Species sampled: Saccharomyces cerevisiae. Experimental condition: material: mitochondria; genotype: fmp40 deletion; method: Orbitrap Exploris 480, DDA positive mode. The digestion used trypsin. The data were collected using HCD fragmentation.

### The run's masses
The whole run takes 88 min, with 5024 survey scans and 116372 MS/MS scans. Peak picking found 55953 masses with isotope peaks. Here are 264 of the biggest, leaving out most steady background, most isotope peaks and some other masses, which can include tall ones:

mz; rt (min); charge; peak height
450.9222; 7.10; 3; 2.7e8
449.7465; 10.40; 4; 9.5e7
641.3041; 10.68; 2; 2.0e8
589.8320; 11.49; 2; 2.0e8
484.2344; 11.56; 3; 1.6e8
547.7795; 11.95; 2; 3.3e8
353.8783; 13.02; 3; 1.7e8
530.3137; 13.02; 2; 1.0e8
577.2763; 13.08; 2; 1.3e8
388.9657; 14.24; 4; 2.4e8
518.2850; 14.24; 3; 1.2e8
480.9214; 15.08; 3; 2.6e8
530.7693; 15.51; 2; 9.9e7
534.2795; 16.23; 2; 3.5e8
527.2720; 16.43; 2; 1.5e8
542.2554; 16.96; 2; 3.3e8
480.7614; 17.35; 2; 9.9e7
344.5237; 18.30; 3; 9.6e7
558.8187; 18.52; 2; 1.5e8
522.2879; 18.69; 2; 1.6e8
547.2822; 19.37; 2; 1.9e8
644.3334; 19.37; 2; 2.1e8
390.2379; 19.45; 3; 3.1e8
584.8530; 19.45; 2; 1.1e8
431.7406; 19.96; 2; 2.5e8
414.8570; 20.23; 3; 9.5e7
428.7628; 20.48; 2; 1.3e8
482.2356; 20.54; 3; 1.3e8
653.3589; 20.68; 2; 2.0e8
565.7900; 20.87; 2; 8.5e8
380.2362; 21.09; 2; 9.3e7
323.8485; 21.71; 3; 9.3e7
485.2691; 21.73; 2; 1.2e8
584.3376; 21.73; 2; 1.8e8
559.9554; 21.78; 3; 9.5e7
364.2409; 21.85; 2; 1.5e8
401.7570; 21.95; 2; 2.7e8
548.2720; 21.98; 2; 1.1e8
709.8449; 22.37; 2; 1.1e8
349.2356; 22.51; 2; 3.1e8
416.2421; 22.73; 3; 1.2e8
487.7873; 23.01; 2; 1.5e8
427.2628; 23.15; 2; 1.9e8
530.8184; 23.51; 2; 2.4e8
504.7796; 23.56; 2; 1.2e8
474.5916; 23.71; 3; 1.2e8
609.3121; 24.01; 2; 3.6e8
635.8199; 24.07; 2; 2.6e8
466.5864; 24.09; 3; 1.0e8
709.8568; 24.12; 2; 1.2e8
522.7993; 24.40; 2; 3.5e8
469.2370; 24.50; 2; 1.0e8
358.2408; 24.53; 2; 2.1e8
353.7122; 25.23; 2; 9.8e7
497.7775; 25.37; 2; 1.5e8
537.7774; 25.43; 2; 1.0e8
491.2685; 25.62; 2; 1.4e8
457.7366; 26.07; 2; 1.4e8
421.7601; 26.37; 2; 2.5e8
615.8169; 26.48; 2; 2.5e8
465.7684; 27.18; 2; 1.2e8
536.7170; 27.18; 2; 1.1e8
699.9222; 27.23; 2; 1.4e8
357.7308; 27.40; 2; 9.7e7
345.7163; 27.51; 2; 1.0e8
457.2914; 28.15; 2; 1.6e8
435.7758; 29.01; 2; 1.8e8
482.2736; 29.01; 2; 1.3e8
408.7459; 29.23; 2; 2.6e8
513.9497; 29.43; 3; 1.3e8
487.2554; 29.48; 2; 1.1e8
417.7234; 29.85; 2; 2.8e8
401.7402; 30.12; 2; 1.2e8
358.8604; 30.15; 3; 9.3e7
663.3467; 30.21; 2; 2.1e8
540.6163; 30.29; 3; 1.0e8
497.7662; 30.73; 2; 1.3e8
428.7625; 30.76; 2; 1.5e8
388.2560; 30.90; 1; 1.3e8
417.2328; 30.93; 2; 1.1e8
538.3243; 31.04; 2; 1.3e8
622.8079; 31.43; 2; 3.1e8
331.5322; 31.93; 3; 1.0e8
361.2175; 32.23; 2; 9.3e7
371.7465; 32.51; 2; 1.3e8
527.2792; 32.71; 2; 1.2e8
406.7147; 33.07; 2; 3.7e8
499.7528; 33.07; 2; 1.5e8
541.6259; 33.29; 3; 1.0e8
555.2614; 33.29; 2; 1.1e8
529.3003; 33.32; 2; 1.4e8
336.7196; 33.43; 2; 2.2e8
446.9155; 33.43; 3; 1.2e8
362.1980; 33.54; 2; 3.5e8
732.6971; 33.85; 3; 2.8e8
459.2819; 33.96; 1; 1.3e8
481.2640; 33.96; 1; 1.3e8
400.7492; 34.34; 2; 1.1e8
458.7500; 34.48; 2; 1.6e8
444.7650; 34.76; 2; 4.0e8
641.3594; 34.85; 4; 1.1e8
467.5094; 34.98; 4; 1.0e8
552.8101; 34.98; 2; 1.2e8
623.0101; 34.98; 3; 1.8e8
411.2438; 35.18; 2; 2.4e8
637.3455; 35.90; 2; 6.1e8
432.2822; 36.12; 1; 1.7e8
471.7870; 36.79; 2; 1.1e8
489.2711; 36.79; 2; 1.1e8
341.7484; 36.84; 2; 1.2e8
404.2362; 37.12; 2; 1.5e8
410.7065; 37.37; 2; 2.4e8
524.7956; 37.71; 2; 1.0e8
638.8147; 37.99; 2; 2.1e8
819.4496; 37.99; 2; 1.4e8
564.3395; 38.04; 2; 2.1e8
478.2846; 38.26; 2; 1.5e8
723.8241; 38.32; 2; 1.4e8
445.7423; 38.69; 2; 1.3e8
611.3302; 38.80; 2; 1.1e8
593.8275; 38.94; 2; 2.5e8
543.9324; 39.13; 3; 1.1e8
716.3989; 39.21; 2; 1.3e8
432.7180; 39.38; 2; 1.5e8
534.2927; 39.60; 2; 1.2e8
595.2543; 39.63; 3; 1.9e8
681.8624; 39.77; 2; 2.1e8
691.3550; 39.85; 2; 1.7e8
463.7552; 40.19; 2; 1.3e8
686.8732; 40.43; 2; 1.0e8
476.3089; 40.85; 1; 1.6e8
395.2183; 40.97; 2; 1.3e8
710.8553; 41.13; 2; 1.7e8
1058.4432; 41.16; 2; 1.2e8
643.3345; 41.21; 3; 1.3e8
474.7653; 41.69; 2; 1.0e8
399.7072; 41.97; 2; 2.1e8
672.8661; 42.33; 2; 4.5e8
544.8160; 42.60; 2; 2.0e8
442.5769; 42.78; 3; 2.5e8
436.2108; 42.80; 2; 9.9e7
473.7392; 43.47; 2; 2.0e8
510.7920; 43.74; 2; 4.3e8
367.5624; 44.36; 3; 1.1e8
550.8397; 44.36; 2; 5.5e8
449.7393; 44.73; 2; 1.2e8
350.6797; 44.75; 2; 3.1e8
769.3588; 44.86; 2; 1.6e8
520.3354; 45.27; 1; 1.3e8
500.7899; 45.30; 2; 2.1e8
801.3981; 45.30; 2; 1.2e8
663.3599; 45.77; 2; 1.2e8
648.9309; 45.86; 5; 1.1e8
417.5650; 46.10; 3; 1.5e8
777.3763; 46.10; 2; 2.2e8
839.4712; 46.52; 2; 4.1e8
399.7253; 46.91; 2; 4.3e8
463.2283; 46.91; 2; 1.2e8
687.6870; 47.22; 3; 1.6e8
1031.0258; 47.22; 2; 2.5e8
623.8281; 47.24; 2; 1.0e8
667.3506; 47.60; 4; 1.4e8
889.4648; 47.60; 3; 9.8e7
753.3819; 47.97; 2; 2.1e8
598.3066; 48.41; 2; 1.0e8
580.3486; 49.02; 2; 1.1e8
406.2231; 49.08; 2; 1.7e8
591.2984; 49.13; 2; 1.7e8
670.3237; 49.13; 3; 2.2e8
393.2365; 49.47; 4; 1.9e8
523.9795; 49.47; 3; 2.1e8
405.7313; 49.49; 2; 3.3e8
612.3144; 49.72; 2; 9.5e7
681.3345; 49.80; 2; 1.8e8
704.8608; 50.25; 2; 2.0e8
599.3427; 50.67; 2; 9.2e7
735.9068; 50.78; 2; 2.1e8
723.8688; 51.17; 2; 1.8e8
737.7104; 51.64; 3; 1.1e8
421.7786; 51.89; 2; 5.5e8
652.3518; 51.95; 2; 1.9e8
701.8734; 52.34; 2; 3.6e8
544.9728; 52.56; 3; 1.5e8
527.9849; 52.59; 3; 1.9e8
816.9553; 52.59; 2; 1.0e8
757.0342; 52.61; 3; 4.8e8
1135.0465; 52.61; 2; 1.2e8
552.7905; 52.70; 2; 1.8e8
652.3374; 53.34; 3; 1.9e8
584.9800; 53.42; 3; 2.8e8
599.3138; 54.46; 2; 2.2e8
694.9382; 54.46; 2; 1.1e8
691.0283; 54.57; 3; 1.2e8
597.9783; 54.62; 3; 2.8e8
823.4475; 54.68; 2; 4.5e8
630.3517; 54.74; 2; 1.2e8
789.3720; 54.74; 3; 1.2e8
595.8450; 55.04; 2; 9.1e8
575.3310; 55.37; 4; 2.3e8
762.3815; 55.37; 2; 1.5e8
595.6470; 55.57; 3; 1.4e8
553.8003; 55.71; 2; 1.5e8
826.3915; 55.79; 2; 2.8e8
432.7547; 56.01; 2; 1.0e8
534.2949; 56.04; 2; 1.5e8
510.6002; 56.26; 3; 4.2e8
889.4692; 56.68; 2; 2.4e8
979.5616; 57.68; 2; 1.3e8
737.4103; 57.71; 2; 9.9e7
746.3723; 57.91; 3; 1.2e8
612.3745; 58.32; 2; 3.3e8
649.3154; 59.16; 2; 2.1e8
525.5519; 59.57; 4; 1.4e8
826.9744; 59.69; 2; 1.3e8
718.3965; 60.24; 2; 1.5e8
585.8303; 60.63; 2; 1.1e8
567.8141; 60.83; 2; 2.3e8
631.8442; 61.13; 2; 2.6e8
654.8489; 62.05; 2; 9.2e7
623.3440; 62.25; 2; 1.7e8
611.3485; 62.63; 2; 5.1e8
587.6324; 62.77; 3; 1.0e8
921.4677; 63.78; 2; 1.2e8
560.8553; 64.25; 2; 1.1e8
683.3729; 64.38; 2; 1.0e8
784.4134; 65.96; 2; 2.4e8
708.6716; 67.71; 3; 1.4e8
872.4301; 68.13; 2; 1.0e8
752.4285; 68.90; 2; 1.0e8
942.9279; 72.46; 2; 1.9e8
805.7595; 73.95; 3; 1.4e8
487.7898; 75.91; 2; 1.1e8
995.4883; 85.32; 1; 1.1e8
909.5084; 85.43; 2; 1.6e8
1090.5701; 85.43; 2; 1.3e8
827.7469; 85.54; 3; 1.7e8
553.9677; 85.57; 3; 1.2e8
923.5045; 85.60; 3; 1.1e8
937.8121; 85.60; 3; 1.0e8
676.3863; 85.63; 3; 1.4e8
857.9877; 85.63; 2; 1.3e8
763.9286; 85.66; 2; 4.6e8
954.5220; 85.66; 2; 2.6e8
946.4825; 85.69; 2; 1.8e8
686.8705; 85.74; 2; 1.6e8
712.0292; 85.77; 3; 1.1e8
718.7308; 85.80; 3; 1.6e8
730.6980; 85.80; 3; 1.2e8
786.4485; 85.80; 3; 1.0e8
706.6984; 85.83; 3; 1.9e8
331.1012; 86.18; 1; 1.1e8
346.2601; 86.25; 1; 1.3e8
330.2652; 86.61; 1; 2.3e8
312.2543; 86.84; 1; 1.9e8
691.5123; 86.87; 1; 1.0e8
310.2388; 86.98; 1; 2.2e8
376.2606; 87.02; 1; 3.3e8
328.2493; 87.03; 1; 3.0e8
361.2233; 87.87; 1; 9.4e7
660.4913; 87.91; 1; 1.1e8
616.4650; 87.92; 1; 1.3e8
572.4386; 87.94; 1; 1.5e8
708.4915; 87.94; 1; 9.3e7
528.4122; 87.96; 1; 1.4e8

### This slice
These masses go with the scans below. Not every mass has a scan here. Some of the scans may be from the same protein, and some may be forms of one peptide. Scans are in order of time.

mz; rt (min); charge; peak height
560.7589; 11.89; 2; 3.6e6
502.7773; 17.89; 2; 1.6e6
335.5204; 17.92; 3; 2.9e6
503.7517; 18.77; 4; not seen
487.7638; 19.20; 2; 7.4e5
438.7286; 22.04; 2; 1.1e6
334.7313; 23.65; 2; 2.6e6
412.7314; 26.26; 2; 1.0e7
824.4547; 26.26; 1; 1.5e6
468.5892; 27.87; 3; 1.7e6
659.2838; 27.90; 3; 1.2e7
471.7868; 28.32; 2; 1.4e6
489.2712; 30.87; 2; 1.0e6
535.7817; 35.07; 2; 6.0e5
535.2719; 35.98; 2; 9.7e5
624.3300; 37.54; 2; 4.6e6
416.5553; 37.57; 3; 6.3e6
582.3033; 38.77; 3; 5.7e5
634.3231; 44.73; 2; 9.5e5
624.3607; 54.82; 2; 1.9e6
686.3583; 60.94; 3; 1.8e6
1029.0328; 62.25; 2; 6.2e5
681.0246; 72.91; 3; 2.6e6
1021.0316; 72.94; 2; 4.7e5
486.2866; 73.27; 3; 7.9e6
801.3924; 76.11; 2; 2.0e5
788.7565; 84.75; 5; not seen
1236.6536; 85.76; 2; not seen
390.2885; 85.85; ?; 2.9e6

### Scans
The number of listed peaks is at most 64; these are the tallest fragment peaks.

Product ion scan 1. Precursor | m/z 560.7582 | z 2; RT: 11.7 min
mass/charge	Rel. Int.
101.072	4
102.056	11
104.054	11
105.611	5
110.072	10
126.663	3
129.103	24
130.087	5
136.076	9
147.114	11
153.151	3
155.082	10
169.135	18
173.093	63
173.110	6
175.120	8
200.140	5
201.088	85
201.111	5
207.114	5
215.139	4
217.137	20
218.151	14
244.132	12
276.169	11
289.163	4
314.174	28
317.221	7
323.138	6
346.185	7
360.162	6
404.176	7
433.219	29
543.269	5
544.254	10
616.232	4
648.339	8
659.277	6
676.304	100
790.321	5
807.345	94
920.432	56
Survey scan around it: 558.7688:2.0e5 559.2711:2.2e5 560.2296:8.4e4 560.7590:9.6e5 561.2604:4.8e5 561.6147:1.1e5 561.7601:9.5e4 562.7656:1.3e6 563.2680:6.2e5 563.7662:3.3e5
Matches: {"AELMDQSGNR": "99%"}
Fragment ions: 101.07 = imm(Q) | 102.06 = imm(E) | 104.05 = imm(M) | 173.09 = a(2) | 175.12 = y(1) | 201.09 = b(2) | 289.16 = y(2) | 314.17 = b(3) | 346.19 = y(3) | 360.16 = int(LMD) | 404.18 = y(7)(2+) | 433.22 = y(4) | 543.27 = y(5)-18 | 544.25 = y(5)-17 | 659.28 = y(6)-17 | 676.30 = y(6) | 790.32 = y(7)-17 | 807.35 = y(7) | 920.43 = y(8)

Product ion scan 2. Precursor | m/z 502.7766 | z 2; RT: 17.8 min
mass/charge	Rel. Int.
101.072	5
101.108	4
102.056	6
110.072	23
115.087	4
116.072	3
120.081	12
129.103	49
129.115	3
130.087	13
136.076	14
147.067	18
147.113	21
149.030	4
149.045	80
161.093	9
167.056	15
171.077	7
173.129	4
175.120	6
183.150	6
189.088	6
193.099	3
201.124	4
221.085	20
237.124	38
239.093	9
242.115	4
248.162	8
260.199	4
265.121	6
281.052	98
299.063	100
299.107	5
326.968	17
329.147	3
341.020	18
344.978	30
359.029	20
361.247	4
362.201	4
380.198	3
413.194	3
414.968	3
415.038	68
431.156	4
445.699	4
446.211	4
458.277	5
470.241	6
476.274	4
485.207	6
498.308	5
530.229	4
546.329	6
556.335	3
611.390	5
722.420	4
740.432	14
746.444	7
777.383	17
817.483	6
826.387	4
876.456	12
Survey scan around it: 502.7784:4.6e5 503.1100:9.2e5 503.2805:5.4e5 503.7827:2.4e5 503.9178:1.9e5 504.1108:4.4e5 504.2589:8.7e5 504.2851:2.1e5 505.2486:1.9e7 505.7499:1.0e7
Matches: {"TYEIHTLK": "90%"}
Fragment ions: 101.11 = imm(K) | 102.06 = imm(E) | 110.07 = imm(H) | 129.10 = y(1)-18 | 130.09 = y(1)-17 | 136.08 = imm(Y) | 147.11 = y(1) | 237.12 = a(2) | 260.20 = y(2) | 265.12 = b(2) | 361.25 = y(3) | 498.31 = y(4) | 611.39 = y(5) | 722.42 = y(6)-18 | 740.43 = y(6)

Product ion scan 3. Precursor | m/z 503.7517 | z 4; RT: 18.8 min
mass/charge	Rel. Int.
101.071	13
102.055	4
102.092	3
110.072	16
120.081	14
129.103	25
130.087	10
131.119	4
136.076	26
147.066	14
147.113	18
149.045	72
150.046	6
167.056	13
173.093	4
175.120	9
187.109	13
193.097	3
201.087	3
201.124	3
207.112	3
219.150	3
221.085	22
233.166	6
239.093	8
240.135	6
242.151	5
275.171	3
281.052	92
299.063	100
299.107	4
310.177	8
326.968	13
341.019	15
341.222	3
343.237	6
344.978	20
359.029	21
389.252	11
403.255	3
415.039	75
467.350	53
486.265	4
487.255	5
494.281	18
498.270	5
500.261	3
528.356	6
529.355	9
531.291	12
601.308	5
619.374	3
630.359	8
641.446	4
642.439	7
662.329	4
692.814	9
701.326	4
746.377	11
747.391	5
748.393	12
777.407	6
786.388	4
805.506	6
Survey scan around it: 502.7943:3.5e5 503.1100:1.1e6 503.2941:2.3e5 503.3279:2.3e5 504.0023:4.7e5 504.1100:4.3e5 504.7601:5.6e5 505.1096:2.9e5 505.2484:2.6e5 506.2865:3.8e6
Matches: {"LQAQGLQNMTHQSQHYK": "90%"}
Fragment ions: 101.07 = imm(Q) | 110.07 = imm(H) | 129.10 = y(1)-18 | 130.09 = y(1)-17 | 136.08 = imm(Y) | 147.11 = y(1) | 242.15 = b(2) | 310.18 = y(2) | 498.27 = b(5) | 662.33 = y(5) | 692.81 = y(11)-17(2+) | 701.33 = y(11)(2+)

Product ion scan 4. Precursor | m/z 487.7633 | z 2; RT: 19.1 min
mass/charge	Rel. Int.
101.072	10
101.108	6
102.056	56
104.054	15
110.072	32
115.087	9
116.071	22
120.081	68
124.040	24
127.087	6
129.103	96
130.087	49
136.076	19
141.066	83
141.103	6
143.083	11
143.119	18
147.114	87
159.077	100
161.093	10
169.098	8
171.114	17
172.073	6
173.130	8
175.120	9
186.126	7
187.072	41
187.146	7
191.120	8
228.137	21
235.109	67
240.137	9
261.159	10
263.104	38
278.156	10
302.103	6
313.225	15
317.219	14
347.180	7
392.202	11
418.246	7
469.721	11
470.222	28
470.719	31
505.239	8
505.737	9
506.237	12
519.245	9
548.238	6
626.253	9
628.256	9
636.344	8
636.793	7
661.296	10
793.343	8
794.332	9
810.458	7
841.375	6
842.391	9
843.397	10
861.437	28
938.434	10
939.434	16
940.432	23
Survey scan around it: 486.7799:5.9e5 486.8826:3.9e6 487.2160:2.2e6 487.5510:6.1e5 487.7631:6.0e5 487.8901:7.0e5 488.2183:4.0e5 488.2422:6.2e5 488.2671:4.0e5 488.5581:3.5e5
Matches: {"IGELDSVNK": "98%"}
Fragment ions: 101.11 = imm(K) | 102.06 = imm(E) | 129.10 = y(1)-18 | 130.09 = y(1)-17 | 143.12 = a(2) | 147.11 = y(1) | 171.11 = b(2) | 261.16 = y(2) | 861.44 = y(8)

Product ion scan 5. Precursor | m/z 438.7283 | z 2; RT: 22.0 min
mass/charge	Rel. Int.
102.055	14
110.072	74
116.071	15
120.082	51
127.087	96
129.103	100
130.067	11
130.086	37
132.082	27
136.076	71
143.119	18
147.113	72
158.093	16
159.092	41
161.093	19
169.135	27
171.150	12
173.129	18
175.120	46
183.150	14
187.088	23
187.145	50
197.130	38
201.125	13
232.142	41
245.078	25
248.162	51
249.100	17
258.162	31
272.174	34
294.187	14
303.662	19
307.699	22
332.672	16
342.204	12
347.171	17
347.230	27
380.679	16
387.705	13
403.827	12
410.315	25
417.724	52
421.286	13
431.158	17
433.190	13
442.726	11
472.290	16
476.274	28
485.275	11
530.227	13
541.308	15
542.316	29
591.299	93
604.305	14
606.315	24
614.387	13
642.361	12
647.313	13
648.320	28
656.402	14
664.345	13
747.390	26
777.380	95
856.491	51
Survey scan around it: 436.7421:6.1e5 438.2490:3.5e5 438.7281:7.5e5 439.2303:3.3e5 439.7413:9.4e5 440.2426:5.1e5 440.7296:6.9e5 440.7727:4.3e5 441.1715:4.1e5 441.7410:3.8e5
Matches: {"VWDEVTK": "99%"}
Fragment ions: 102.06 = imm(E) | 129.10 = y(1)-18 | 130.09 = y(1)-17 | 147.11 = y(1) | 159.09 = imm(W) | 248.16 = y(2) | 258.16 = a(2) | 347.23 = y(3) | 380.68 = y(6)-17(2+) | 431.16 = int(WDE) | 476.27 = y(4) | 530.23 = b(4) | 591.30 = y(5) | 777.38 = y(6)

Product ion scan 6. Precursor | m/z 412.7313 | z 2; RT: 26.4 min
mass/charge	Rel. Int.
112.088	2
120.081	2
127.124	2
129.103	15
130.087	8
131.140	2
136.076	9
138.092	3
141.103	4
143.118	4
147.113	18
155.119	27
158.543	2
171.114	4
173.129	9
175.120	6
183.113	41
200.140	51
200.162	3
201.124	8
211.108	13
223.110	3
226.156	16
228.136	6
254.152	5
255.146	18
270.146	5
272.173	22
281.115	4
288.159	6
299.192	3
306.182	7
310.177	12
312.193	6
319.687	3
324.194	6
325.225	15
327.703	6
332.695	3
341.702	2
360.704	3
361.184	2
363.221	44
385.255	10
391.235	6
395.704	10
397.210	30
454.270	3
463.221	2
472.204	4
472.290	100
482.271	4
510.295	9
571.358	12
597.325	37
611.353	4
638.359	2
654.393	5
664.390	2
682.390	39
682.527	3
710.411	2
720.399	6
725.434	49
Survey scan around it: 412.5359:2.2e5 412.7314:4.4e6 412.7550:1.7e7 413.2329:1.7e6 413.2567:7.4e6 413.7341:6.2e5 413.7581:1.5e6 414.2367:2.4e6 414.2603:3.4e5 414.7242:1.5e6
Matches: {"NLSISYK": "99%"}
Fragment ions: 129.10 = y(1)-18 | 130.09 = y(1)-17 | 136.08 = imm(Y) | 147.11 = y(1) | 200.14 = a(2) | 211.11 = b(2)-17 | 228.14 = b(2) | 270.15 = int(SIS-18) | 288.16 = int(SIS) | 310.18 = y(2) | 397.21 = y(3) | 510.30 = y(4) | 597.33 = y(5) | 710.41 = y(6)

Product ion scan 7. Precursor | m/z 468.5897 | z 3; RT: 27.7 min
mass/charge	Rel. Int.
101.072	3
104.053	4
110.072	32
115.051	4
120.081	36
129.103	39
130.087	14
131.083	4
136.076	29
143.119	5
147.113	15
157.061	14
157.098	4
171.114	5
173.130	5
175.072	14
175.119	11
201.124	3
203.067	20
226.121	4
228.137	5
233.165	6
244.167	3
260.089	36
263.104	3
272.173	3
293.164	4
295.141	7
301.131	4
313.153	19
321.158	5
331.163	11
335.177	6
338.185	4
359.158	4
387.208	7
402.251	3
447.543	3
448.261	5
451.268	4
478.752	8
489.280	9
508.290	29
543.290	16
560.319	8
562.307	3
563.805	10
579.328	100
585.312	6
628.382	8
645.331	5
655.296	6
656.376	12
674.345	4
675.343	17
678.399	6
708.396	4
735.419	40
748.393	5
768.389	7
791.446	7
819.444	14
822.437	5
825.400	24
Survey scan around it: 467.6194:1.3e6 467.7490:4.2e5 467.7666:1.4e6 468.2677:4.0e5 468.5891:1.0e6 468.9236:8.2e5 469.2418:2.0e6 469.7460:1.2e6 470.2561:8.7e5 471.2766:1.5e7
Matches: {"RETVGLYHLGMK": "99%"}
Fragment ions: 104.05 = imm(M) | 110.07 = imm(H) | 129.10 = y(1)-18 | 130.09 = y(1)-17 | 136.08 = imm(Y) | 147.11 = y(1) | 293.16 = y(5)(2+) | 335.18 = y(3) | 448.26 = y(4) | 478.75 = b(8)(2+) | 543.29 = b(5) | 563.81 = b(10)(2+) | 585.31 = y(5) | 628.38 = a(6) | 656.38 = b(6) | 748.39 = y(6) | 791.45 = a(7) | 819.44 = b(7)

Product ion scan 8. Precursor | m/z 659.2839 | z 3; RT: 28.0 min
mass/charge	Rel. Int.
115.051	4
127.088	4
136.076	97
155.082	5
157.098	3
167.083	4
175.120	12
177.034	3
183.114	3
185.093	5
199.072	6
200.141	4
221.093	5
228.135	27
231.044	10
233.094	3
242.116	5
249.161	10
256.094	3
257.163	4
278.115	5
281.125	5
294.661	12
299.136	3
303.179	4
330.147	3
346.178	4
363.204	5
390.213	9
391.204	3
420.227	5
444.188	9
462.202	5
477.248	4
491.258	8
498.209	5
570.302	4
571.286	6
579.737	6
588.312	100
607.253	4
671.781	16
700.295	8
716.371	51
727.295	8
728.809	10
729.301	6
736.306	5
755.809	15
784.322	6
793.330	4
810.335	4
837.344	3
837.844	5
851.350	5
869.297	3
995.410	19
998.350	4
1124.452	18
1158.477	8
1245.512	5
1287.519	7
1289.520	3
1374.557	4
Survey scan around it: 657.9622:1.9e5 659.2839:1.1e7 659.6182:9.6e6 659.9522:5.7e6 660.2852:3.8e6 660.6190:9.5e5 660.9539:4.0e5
Matches: no confident match

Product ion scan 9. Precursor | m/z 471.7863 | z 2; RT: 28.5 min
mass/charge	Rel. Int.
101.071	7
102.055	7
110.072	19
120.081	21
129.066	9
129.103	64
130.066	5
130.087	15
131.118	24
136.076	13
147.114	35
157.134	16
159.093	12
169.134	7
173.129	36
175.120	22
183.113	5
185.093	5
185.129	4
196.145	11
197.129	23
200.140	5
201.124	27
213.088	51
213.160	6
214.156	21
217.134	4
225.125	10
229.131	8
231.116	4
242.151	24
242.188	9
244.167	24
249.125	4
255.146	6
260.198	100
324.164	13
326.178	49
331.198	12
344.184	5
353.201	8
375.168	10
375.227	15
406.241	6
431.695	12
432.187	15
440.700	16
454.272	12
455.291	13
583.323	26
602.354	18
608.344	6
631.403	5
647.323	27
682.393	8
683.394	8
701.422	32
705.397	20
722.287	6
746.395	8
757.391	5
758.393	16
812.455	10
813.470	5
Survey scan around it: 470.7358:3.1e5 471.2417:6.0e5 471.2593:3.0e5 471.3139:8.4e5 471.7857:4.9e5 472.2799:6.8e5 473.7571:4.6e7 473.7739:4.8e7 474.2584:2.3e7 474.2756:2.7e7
Matches: {"LQVSALSPK": "99%"}
Fragment ions: 101.07 = imm(Q) | 129.10 = y(1)-18 | 130.09 = y(1)-17 | 147.11 = y(1) | 214.16 = a(2) | 225.13 = b(2)-17 | 242.15 = b(2) | 244.17 = y(2) | 331.20 = y(3) | 406.24 = y(8)-18(2+) | 602.35 = y(6) | 701.42 = y(7) | 812.46 = y(8)-17

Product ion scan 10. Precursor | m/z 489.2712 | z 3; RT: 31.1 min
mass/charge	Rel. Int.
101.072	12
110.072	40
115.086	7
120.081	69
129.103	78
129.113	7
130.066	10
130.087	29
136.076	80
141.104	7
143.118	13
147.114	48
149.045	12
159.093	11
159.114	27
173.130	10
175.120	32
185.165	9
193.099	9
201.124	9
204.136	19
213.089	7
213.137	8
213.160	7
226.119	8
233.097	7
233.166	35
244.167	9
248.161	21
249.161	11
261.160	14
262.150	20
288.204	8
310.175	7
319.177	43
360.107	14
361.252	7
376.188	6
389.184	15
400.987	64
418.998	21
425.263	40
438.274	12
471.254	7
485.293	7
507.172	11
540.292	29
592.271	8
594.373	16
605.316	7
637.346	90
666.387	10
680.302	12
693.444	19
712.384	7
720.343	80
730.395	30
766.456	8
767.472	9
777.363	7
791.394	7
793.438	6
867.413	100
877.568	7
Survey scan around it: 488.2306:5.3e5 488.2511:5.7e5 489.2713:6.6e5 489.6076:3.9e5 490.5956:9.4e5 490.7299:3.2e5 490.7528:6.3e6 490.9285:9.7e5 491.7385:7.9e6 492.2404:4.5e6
Matches: {"KGIWSTGVPDHIR": "99%"}
Fragment ions: 110.07 = imm(H) | 129.11 = imm(R) | 141.10 = b(3)-18(2+) | 159.09 = imm(W) | 175.12 = y(1) | 213.14 = y(3)(2+) | 288.20 = y(2) | 310.18 = y(5)-18(2+) | 319.18 = y(5)(2+) | 425.26 = y(3) | 485.29 = b(4) | 540.29 = y(4) | 637.35 = y(5) | 712.38 = b(7)-18 | 730.40 = b(7) | 793.44 = y(7)

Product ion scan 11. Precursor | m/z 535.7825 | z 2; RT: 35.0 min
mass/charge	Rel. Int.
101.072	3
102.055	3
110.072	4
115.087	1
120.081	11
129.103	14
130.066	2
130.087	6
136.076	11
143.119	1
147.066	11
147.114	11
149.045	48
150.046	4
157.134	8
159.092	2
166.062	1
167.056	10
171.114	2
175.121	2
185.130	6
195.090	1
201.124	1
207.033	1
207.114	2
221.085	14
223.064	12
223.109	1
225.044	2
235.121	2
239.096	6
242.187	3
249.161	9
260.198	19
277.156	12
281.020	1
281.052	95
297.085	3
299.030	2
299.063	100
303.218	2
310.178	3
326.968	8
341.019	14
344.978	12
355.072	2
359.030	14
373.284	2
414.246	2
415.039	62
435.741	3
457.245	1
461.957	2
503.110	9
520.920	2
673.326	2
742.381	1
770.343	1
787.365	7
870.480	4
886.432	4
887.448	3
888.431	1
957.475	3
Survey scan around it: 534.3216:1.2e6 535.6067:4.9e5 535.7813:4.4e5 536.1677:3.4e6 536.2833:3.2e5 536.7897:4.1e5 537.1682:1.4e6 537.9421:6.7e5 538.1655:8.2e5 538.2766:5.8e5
Matches: {"LAVNSEFYK": "90%"}
Fragment ions: 102.06 = imm(E) | 120.08 = imm(F) | 129.10 = y(1)-18 | 130.09 = y(1)-17 | 136.08 = imm(Y) | 147.11 = y(1) | 157.13 = a(2) | 185.13 = b(2) | 310.18 = y(2) | 457.25 = y(3) | 673.33 = y(5) | 770.34 = y(6)-17 | 787.37 = y(6) | 886.43 = y(7) | 957.48 = y(8)

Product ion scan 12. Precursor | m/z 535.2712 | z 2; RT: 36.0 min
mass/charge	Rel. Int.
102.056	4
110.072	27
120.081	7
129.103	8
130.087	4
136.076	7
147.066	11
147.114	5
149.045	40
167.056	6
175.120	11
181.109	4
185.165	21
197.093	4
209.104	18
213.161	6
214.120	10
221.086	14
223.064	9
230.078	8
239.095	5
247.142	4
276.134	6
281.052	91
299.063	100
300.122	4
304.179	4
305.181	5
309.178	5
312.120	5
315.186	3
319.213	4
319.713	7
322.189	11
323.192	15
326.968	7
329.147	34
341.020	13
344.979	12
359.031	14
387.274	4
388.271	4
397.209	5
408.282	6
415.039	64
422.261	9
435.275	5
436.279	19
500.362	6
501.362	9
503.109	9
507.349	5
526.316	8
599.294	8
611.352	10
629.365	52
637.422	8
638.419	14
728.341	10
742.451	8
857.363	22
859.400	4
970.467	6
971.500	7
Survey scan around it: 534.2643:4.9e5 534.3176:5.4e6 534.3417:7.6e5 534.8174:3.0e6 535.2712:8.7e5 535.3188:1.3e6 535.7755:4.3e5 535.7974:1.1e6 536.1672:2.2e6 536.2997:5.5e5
Matches: {"VLEEYNFR": "90%"}
Fragment ions: 102.06 = imm(E) | 120.08 = imm(F) | 136.08 = imm(Y) | 175.12 = y(1) | 185.17 = a(2) | 213.16 = b(2) | 304.18 = y(2)-18 | 322.19 = y(2) | 599.29 = y(4) | 728.34 = y(5) | 970.47 = y(7)

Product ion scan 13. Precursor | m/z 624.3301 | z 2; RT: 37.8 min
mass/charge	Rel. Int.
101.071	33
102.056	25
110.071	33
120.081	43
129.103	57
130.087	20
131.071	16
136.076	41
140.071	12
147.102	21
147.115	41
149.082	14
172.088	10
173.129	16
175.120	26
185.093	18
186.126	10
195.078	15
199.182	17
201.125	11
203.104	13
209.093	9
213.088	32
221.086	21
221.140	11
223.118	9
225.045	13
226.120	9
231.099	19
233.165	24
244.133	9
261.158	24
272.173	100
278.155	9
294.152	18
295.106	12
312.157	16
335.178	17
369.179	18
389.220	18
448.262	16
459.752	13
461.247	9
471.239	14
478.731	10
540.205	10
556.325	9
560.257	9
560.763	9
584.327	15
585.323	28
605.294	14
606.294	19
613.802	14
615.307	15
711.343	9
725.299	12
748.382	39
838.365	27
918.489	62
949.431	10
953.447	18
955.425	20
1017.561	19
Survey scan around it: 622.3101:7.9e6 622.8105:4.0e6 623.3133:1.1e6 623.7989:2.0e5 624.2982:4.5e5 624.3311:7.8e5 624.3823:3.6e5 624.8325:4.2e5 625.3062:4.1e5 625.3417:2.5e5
Against scan 7, this peptide measures about 156.10 Da lighter. Shared peaks include that scan's y(1), y(3), y(4), y(5) and y(6).
Matches: {"ETVGLYHLGMK": "99%"}
Fragment ions: 102.06 = a(1) | 110.07 = imm(H) | 129.10 = y(1)-18 | 130.09 = y(1)-17 | 136.08 = imm(Y) | 147.12 = y(1) | 203.10 = a(2) | 213.09 = b(2)-18 | 231.10 = b(2) | 278.16 = y(2) | 312.16 = b(3)-18 | 335.18 = y(3) | 369.18 = b(4)-18 | 448.26 = y(4) | 459.75 = y(8)(2+) | 471.24 = int(GLYH) | 585.32 = y(5) | 748.38 = y(6) | 918.49 = y(8) | 1017.56 = y(9)

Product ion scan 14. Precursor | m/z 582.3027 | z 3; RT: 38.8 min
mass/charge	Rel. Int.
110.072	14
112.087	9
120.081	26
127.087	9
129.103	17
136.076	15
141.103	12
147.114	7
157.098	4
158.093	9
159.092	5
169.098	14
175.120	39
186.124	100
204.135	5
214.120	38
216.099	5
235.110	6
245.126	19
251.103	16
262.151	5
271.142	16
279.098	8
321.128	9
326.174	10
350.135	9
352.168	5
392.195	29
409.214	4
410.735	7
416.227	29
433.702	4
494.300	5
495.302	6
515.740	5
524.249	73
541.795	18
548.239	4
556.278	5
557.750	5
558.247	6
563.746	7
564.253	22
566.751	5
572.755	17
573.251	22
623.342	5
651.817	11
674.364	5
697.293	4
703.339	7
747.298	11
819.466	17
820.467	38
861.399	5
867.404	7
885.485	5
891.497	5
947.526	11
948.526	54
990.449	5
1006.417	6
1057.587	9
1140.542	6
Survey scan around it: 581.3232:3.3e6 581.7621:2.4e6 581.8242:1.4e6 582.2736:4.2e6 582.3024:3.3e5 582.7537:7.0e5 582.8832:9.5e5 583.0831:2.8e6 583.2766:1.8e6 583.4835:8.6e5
Matches: {"NTLIPSKEFESHWR at M+1": "50%", "something else": "50%"}
Fragment ions: 110.07 = imm(H) | 112.09 = imm(R-17) | 120.08 = imm(F) | 158.09 = y(1)-17 | 159.09 = imm(W) | 175.12 = y(1) | 216.10 = b(2) | 651.82 = y(10)(2+) | 861.40 = y(6) | 990.45 = y(7)

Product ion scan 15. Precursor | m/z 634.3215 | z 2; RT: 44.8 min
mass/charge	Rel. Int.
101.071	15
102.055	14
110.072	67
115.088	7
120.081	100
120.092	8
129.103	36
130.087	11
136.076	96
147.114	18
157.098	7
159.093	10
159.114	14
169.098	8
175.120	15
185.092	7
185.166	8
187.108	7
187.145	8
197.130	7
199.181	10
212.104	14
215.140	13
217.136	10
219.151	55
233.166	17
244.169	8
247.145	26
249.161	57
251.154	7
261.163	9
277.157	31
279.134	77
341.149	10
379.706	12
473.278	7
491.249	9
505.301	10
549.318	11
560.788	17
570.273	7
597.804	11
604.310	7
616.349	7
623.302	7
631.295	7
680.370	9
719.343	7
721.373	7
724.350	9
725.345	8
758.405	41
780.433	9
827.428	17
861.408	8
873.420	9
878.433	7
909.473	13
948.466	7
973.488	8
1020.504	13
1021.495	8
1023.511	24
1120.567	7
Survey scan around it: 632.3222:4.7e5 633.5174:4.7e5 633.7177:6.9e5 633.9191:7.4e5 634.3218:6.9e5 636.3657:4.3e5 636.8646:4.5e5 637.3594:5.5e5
Matches: {"FPNEFQSLSAK": "99%"}
Fragment ions: 101.07 = imm(Q) | 102.06 = imm(E) | 120.08 = imm(F) | 129.10 = y(1)-18 | 130.09 = y(1)-17 | 147.11 = y(1) | 217.14 = a(2) | 505.30 = y(5) | 560.79 = y(10)(2+) | 780.43 = y(7) | 909.47 = y(8) | 1023.51 = y(9) | 1120.57 = y(10)

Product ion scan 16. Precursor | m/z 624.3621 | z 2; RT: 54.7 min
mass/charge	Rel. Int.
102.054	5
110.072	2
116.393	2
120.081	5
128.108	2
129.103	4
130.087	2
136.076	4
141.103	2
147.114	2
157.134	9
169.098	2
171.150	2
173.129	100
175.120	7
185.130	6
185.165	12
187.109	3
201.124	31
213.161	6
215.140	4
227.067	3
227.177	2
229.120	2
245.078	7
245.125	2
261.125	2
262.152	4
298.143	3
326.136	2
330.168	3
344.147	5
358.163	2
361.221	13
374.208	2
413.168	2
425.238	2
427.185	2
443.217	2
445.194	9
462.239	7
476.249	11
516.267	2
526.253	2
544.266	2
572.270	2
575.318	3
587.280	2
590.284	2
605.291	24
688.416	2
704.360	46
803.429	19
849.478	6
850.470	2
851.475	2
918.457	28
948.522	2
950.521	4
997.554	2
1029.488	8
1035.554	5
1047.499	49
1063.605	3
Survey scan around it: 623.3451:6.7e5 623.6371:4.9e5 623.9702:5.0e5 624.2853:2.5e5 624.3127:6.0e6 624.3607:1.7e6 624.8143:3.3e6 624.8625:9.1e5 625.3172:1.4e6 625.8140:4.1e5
Matches: {"IVSPYIIPSMK": "90%"}
Fragment ions: 129.10 = y(1)-18 | 130.09 = y(1)-17 | 136.08 = imm(Y) | 147.11 = y(1) | 185.17 = a(2) | 213.16 = b(2) | 261.13 = y(2)-17 | 462.24 = y(4) | 575.32 = y(5) | 688.42 = y(6) | 851.48 = y(7) | 948.52 = y(8) | 1035.55 = y(9)
Looks chimeric with: SIEDVVEDVSR, 2+, precursor 624.31. Ions: 175.12 = y(1) | 201.12 = b(2) | 262.15 = y(2) | 330.17 = b(3) | 361.22 = y(3) | 445.19 = b(4) | 476.25 = y(4) | 544.27 = b(5) | 605.29 = y(5) | 704.36 = y(6) | 803.43 = y(7) | 918.46 = y(8) | 1047.50 = y(9)

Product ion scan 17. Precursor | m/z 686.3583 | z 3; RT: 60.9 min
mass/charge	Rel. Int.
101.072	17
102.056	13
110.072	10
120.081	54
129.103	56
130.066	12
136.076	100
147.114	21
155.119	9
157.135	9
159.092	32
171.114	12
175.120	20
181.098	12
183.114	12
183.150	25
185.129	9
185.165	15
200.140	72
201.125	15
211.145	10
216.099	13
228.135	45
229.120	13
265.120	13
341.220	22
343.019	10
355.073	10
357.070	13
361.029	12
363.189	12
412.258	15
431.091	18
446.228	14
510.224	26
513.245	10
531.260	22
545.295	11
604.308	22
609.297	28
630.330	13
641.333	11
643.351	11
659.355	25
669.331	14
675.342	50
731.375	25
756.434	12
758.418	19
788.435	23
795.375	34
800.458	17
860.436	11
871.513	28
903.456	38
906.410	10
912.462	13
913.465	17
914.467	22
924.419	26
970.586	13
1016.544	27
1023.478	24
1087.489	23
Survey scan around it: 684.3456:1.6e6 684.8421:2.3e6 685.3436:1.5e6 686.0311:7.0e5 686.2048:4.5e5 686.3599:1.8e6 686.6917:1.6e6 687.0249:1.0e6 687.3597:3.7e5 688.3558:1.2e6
Matches: {"VLKPGGTFAVYEWVM[Oxidation]TDK": "99%"}
Fragment ions: 102.06 = imm(E) | 120.08 = imm(F) | 129.10 = y(1)-18 | 136.08 = imm(Y) | 147.11 = y(1) | 159.09 = imm(W) | 185.17 = a(2) | 211.15 = b(4)-17(2+) | 216.10 = int(GGT) | 363.19 = y(3) | 446.23 = y(4)-64 | 510.22 = y(4) | 531.26 = int(PGGTFA) | 545.30 = y(5)-64 | 609.30 = y(5) | 731.38 = y(6)-64 | 795.38 = y(6) | 800.46 = b(8) | 871.51 = b(9) | 906.41 = y(7)-18 | 924.42 = y(7) | 970.59 = b(10) | 1023.48 = y(8)-64 | 1087.49 = y(8)

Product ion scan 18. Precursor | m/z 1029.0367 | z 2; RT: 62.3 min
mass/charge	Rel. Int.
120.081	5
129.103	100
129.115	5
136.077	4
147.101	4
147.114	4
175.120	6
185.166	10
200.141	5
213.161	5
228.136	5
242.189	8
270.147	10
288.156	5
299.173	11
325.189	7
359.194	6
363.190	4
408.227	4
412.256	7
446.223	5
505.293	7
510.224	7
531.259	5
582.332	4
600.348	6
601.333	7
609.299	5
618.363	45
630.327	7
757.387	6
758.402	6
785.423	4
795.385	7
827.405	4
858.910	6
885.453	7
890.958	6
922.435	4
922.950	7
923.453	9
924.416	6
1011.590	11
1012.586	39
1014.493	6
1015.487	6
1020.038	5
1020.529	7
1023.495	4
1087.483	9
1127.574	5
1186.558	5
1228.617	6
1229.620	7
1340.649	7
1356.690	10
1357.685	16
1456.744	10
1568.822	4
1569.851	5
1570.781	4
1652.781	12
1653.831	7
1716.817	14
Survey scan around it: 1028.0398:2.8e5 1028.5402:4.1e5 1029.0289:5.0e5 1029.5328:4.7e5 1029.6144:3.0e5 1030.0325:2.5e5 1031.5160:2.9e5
Same neutral mass as scan 17, in a different charge state. Shared peaks include scan 17's y(1), y(3), y(4), y(5), y(6), y(7) and y(8).
Matches: {"VLKPGGTFAVYEWVM[Oxidation]TDK": "90%"}
Fragment ions: 120.08 = imm(F) | 129.10 = y(1)-18 | 136.08 = imm(Y) | 147.11 = y(1) | 185.17 = a(2) | 213.16 = b(2) | 363.19 = y(3) | 510.22 = y(4) | 609.30 = y(5) | 795.39 = y(6) | 858.91 = y(15)(2+) | 890.96 = y(16)-64(2+) | 922.95 = y(16)(2+) | 923.45 = y(16)(2+) 13C | 924.42 = y(7) | 1020.04 = parent-18(2+) | 1020.53 = parent-17(2+) | 1023.50 = y(8)-64 | 1087.48 = y(8) | 1186.56 = y(9) | 1716.82 = y(15)

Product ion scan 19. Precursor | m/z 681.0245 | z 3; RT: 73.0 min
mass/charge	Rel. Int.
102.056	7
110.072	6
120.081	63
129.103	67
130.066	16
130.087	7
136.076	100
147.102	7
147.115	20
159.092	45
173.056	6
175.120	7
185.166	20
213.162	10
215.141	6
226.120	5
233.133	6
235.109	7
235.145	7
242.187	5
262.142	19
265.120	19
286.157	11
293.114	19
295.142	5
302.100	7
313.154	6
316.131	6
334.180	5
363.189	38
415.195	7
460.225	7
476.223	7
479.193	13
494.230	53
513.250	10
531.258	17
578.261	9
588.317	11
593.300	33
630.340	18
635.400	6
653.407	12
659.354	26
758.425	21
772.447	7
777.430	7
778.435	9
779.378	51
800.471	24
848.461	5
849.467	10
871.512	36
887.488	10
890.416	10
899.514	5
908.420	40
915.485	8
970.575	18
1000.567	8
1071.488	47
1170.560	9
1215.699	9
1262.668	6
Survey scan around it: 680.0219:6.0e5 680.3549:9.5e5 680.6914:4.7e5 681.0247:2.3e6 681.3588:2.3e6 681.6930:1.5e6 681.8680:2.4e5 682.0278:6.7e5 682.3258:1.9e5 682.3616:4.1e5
Against scan 17, this peptide measures about 16.00 Da lighter. The peaks in common include that scan's b(8), b(9), b(10), y(1) and y(3). Moved by the same mass: scan 17's y(4) to 494.23, y(5) to 593.30, y(6) to 779.38, y(7) to 908.42, y(8) to 1071.49.
Matches: {"VLKPGGTFAVYEWVMTDK": "99%"}
Fragment ions: 102.06 = imm(E) | 120.08 = imm(F) | 129.10 = y(1)-18 | 130.09 = y(1)-17 | 136.08 = imm(Y) | 147.12 = y(1) | 159.09 = imm(W) | 185.17 = a(2) | 213.16 = b(2) | 242.19 = int(LK) | 262.14 = y(2) | 265.12 = int(YE-28) | 286.16 = int(WV) | 293.11 = int(YE) | 313.15 = int(PGGT) | 316.13 = int(EW) | 334.18 = int(AVY) | 363.19 = y(3) | 460.23 = int(PGGTF) | 476.22 = y(4)-18 | 479.19 = int(YEW) | 494.23 = y(4) | 531.26 = int(PGGTFA) | 578.26 = int(VYEW) | 593.30 = y(5) | 635.40 = b(7)-18 | 653.41 = b(7) | 779.38 = y(6) | 800.47 = b(8) | 871.51 = b(9) | 890.42 = y(7)-18 | 908.42 = y(7) | 970.58 = b(10) | 1071.49 = y(8) | 1170.56 = y(9) | 1262.67 = b(12)

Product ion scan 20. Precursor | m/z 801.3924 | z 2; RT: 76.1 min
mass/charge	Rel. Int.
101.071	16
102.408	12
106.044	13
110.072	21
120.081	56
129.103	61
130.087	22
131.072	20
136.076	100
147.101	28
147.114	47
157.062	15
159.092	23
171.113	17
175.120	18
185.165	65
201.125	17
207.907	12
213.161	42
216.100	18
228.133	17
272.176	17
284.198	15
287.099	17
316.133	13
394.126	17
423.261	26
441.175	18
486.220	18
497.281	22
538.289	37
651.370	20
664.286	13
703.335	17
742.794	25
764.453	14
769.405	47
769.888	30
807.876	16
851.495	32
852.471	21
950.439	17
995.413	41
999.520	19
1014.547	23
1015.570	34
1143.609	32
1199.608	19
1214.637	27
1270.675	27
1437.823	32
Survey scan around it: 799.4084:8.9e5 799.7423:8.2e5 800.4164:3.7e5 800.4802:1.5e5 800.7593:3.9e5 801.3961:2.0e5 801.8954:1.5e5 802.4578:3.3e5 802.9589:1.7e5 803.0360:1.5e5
Matches: {"DGNTAEYSLLDYIK": "99%"}
Fragment ions: 129.10 = y(1)-18 | 130.09 = y(1)-17 | 136.08 = imm(Y) | 147.11 = y(1) | 287.10 = b(3) | 423.26 = y(3) | 441.18 = b(5)-18 | 538.29 = y(4) | 651.37 = y(5) | 764.45 = y(6) | 851.50 = y(7) | 1014.55 = y(8) | 1143.61 = y(9) | 1214.64 = y(10)

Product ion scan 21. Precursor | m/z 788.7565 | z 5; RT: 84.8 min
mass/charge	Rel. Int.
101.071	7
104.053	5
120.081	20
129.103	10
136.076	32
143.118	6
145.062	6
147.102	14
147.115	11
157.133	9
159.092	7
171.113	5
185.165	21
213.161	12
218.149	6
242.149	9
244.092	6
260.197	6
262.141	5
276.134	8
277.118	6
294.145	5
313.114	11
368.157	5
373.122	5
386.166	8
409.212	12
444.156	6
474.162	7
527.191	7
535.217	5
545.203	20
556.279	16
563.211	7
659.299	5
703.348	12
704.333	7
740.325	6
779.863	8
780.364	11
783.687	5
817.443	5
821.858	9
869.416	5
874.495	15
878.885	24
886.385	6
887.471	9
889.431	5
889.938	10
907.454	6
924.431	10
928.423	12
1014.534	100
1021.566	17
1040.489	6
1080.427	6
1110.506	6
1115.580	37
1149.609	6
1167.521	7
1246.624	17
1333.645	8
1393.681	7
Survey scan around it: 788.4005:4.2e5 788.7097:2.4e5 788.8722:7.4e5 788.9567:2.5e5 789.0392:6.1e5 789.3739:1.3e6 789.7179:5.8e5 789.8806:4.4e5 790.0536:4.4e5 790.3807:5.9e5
Matches: {"RLEDYNEATHSYYNVVTDFYEYGWGSSFHFSR": "90%"}
Fragment ions: 120.08 = imm(F) | 136.08 = imm(Y) | 159.09 = imm(W) | 409.21 = y(3) | 659.30 = b(5)-18 | 740.33 = b(12)(2+) | 780.36 = y(6) | 821.86 = b(13)(2+) | 878.89 = b(14)(2+) | 924.43 = y(8) | 928.42 = b(15)(2+) | 1110.51 = y(9) | 1167.52 = y(10)

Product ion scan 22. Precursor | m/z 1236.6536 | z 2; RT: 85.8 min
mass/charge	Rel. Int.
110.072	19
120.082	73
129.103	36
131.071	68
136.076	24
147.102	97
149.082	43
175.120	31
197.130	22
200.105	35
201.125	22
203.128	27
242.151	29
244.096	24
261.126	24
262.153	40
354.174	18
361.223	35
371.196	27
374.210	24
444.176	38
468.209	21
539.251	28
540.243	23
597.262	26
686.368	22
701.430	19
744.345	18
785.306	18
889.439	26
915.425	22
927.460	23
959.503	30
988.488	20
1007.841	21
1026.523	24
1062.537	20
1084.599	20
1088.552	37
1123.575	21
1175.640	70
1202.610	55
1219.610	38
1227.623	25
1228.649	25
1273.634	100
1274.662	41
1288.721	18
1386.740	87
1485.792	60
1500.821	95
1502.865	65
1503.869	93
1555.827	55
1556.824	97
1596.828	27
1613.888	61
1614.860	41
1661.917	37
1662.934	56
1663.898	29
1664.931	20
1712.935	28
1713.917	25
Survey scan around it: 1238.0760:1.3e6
Matches: {"QLENAGFVQVIANEEENLLVSR": "90%"}
Fragment ions: 120.08 = imm(F) | 175.12 = y(1) | 242.15 = b(2) | 262.15 = y(2) | 354.17 = b(3)-17 | 361.22 = y(3) | 371.20 = b(3) | 444.18 = int(ANEE) | 468.21 = b(4)-17 | 539.25 = b(5)-17 | 701.43 = y(6) | 959.50 = y(8) | 1088.55 = y(9) | 1202.61 = y(10) | 1227.62 = parent-18(2+) | 1273.63 = y(11) | 1386.74 = y(12) | 1485.79 = y(13) | 1596.83 = y(14)-17 | 1613.89 = y(14) | 1712.94 = y(15)

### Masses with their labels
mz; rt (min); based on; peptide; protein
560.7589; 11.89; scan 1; AELMDQSGNR; FMP10
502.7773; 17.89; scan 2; TYEIHTLK; FZO1
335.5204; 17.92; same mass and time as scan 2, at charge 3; TYEIHTLK; FZO1
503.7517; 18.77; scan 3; LQAQGLQNMTHQSQHYK; YEA6
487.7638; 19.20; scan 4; IGELDSVNK; PET309
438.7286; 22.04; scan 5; VWDEVTK; HBN1
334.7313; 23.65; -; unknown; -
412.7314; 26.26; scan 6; NLSISYK; FMP10
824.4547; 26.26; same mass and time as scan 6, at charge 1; NLSISYK; FMP10
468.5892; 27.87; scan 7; RETVGLYHLGMK; FMP10
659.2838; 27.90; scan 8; unknown; -
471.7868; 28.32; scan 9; LQVSALSPK; LEU5
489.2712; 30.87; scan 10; KGIWSTGVPDHIR; PET309
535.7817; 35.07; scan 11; LAVNSEFYK; PET309
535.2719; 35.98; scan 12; VLEEYNFR; MIP1
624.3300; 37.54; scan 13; ETVGLYHLGMK; FMP10
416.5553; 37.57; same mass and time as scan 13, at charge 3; ETVGLYHLGMK; FMP10
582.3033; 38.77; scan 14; NTLIPSKEFESHWR at M+1 (only a guess); LEU5, if the peptide is right
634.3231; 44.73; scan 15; FPNEFQSLSAK; MIP1
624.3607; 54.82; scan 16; IVSPYIIPSMK; BI2
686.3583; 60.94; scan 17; VLKPGGTFAVYEWVM[Oxidation]TDK; ERG6
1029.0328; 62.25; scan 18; VLKPGGTFAVYEWVM[Oxidation]TDK; ERG6
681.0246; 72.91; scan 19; VLKPGGTFAVYEWVMTDK; ERG6
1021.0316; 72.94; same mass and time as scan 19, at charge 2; VLKPGGTFAVYEWVMTDK; ERG6
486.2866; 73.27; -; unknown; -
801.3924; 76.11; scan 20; DGNTAEYSLLDYIK; MIP1
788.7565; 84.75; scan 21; RLEDYNEATHSYYNVVTDFYEYGWGSSFHFSR; ERG6
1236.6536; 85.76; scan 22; QLENAGFVQVIANEEENLLVSR; FMP10
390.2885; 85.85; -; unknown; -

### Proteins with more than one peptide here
- Scans 1, 6, 7, 13 and 22: 5 peptides of Uncharacterized mitochondrial membrane protein FMP10 (FMP10, P40098). These scans cover residues 89-110, 131-142, 182-188 and 215-224 of its 244 residues.
- Scans 4, 10 and 11: 3 peptides of Mitochondrial COX1 translation regulator PET309 (PET309, P32522). These scans cover residues 16-28, 359-367 and 556-564 of its 965 residues.
- Scans 12, 15 and 20: 3 peptides of DNA polymerase gamma (MIP1, P15801). These scans cover residues 234-241, 619-629 and 1051-1064 of its 1254 residues.
- Scans 17, 18, 19 and 21: 2 peptides of Sterol 24-C-methyltransferase ERG6 (ERG6, P25087). These scans cover residues 62-93 and 213-230 of its 383 residues.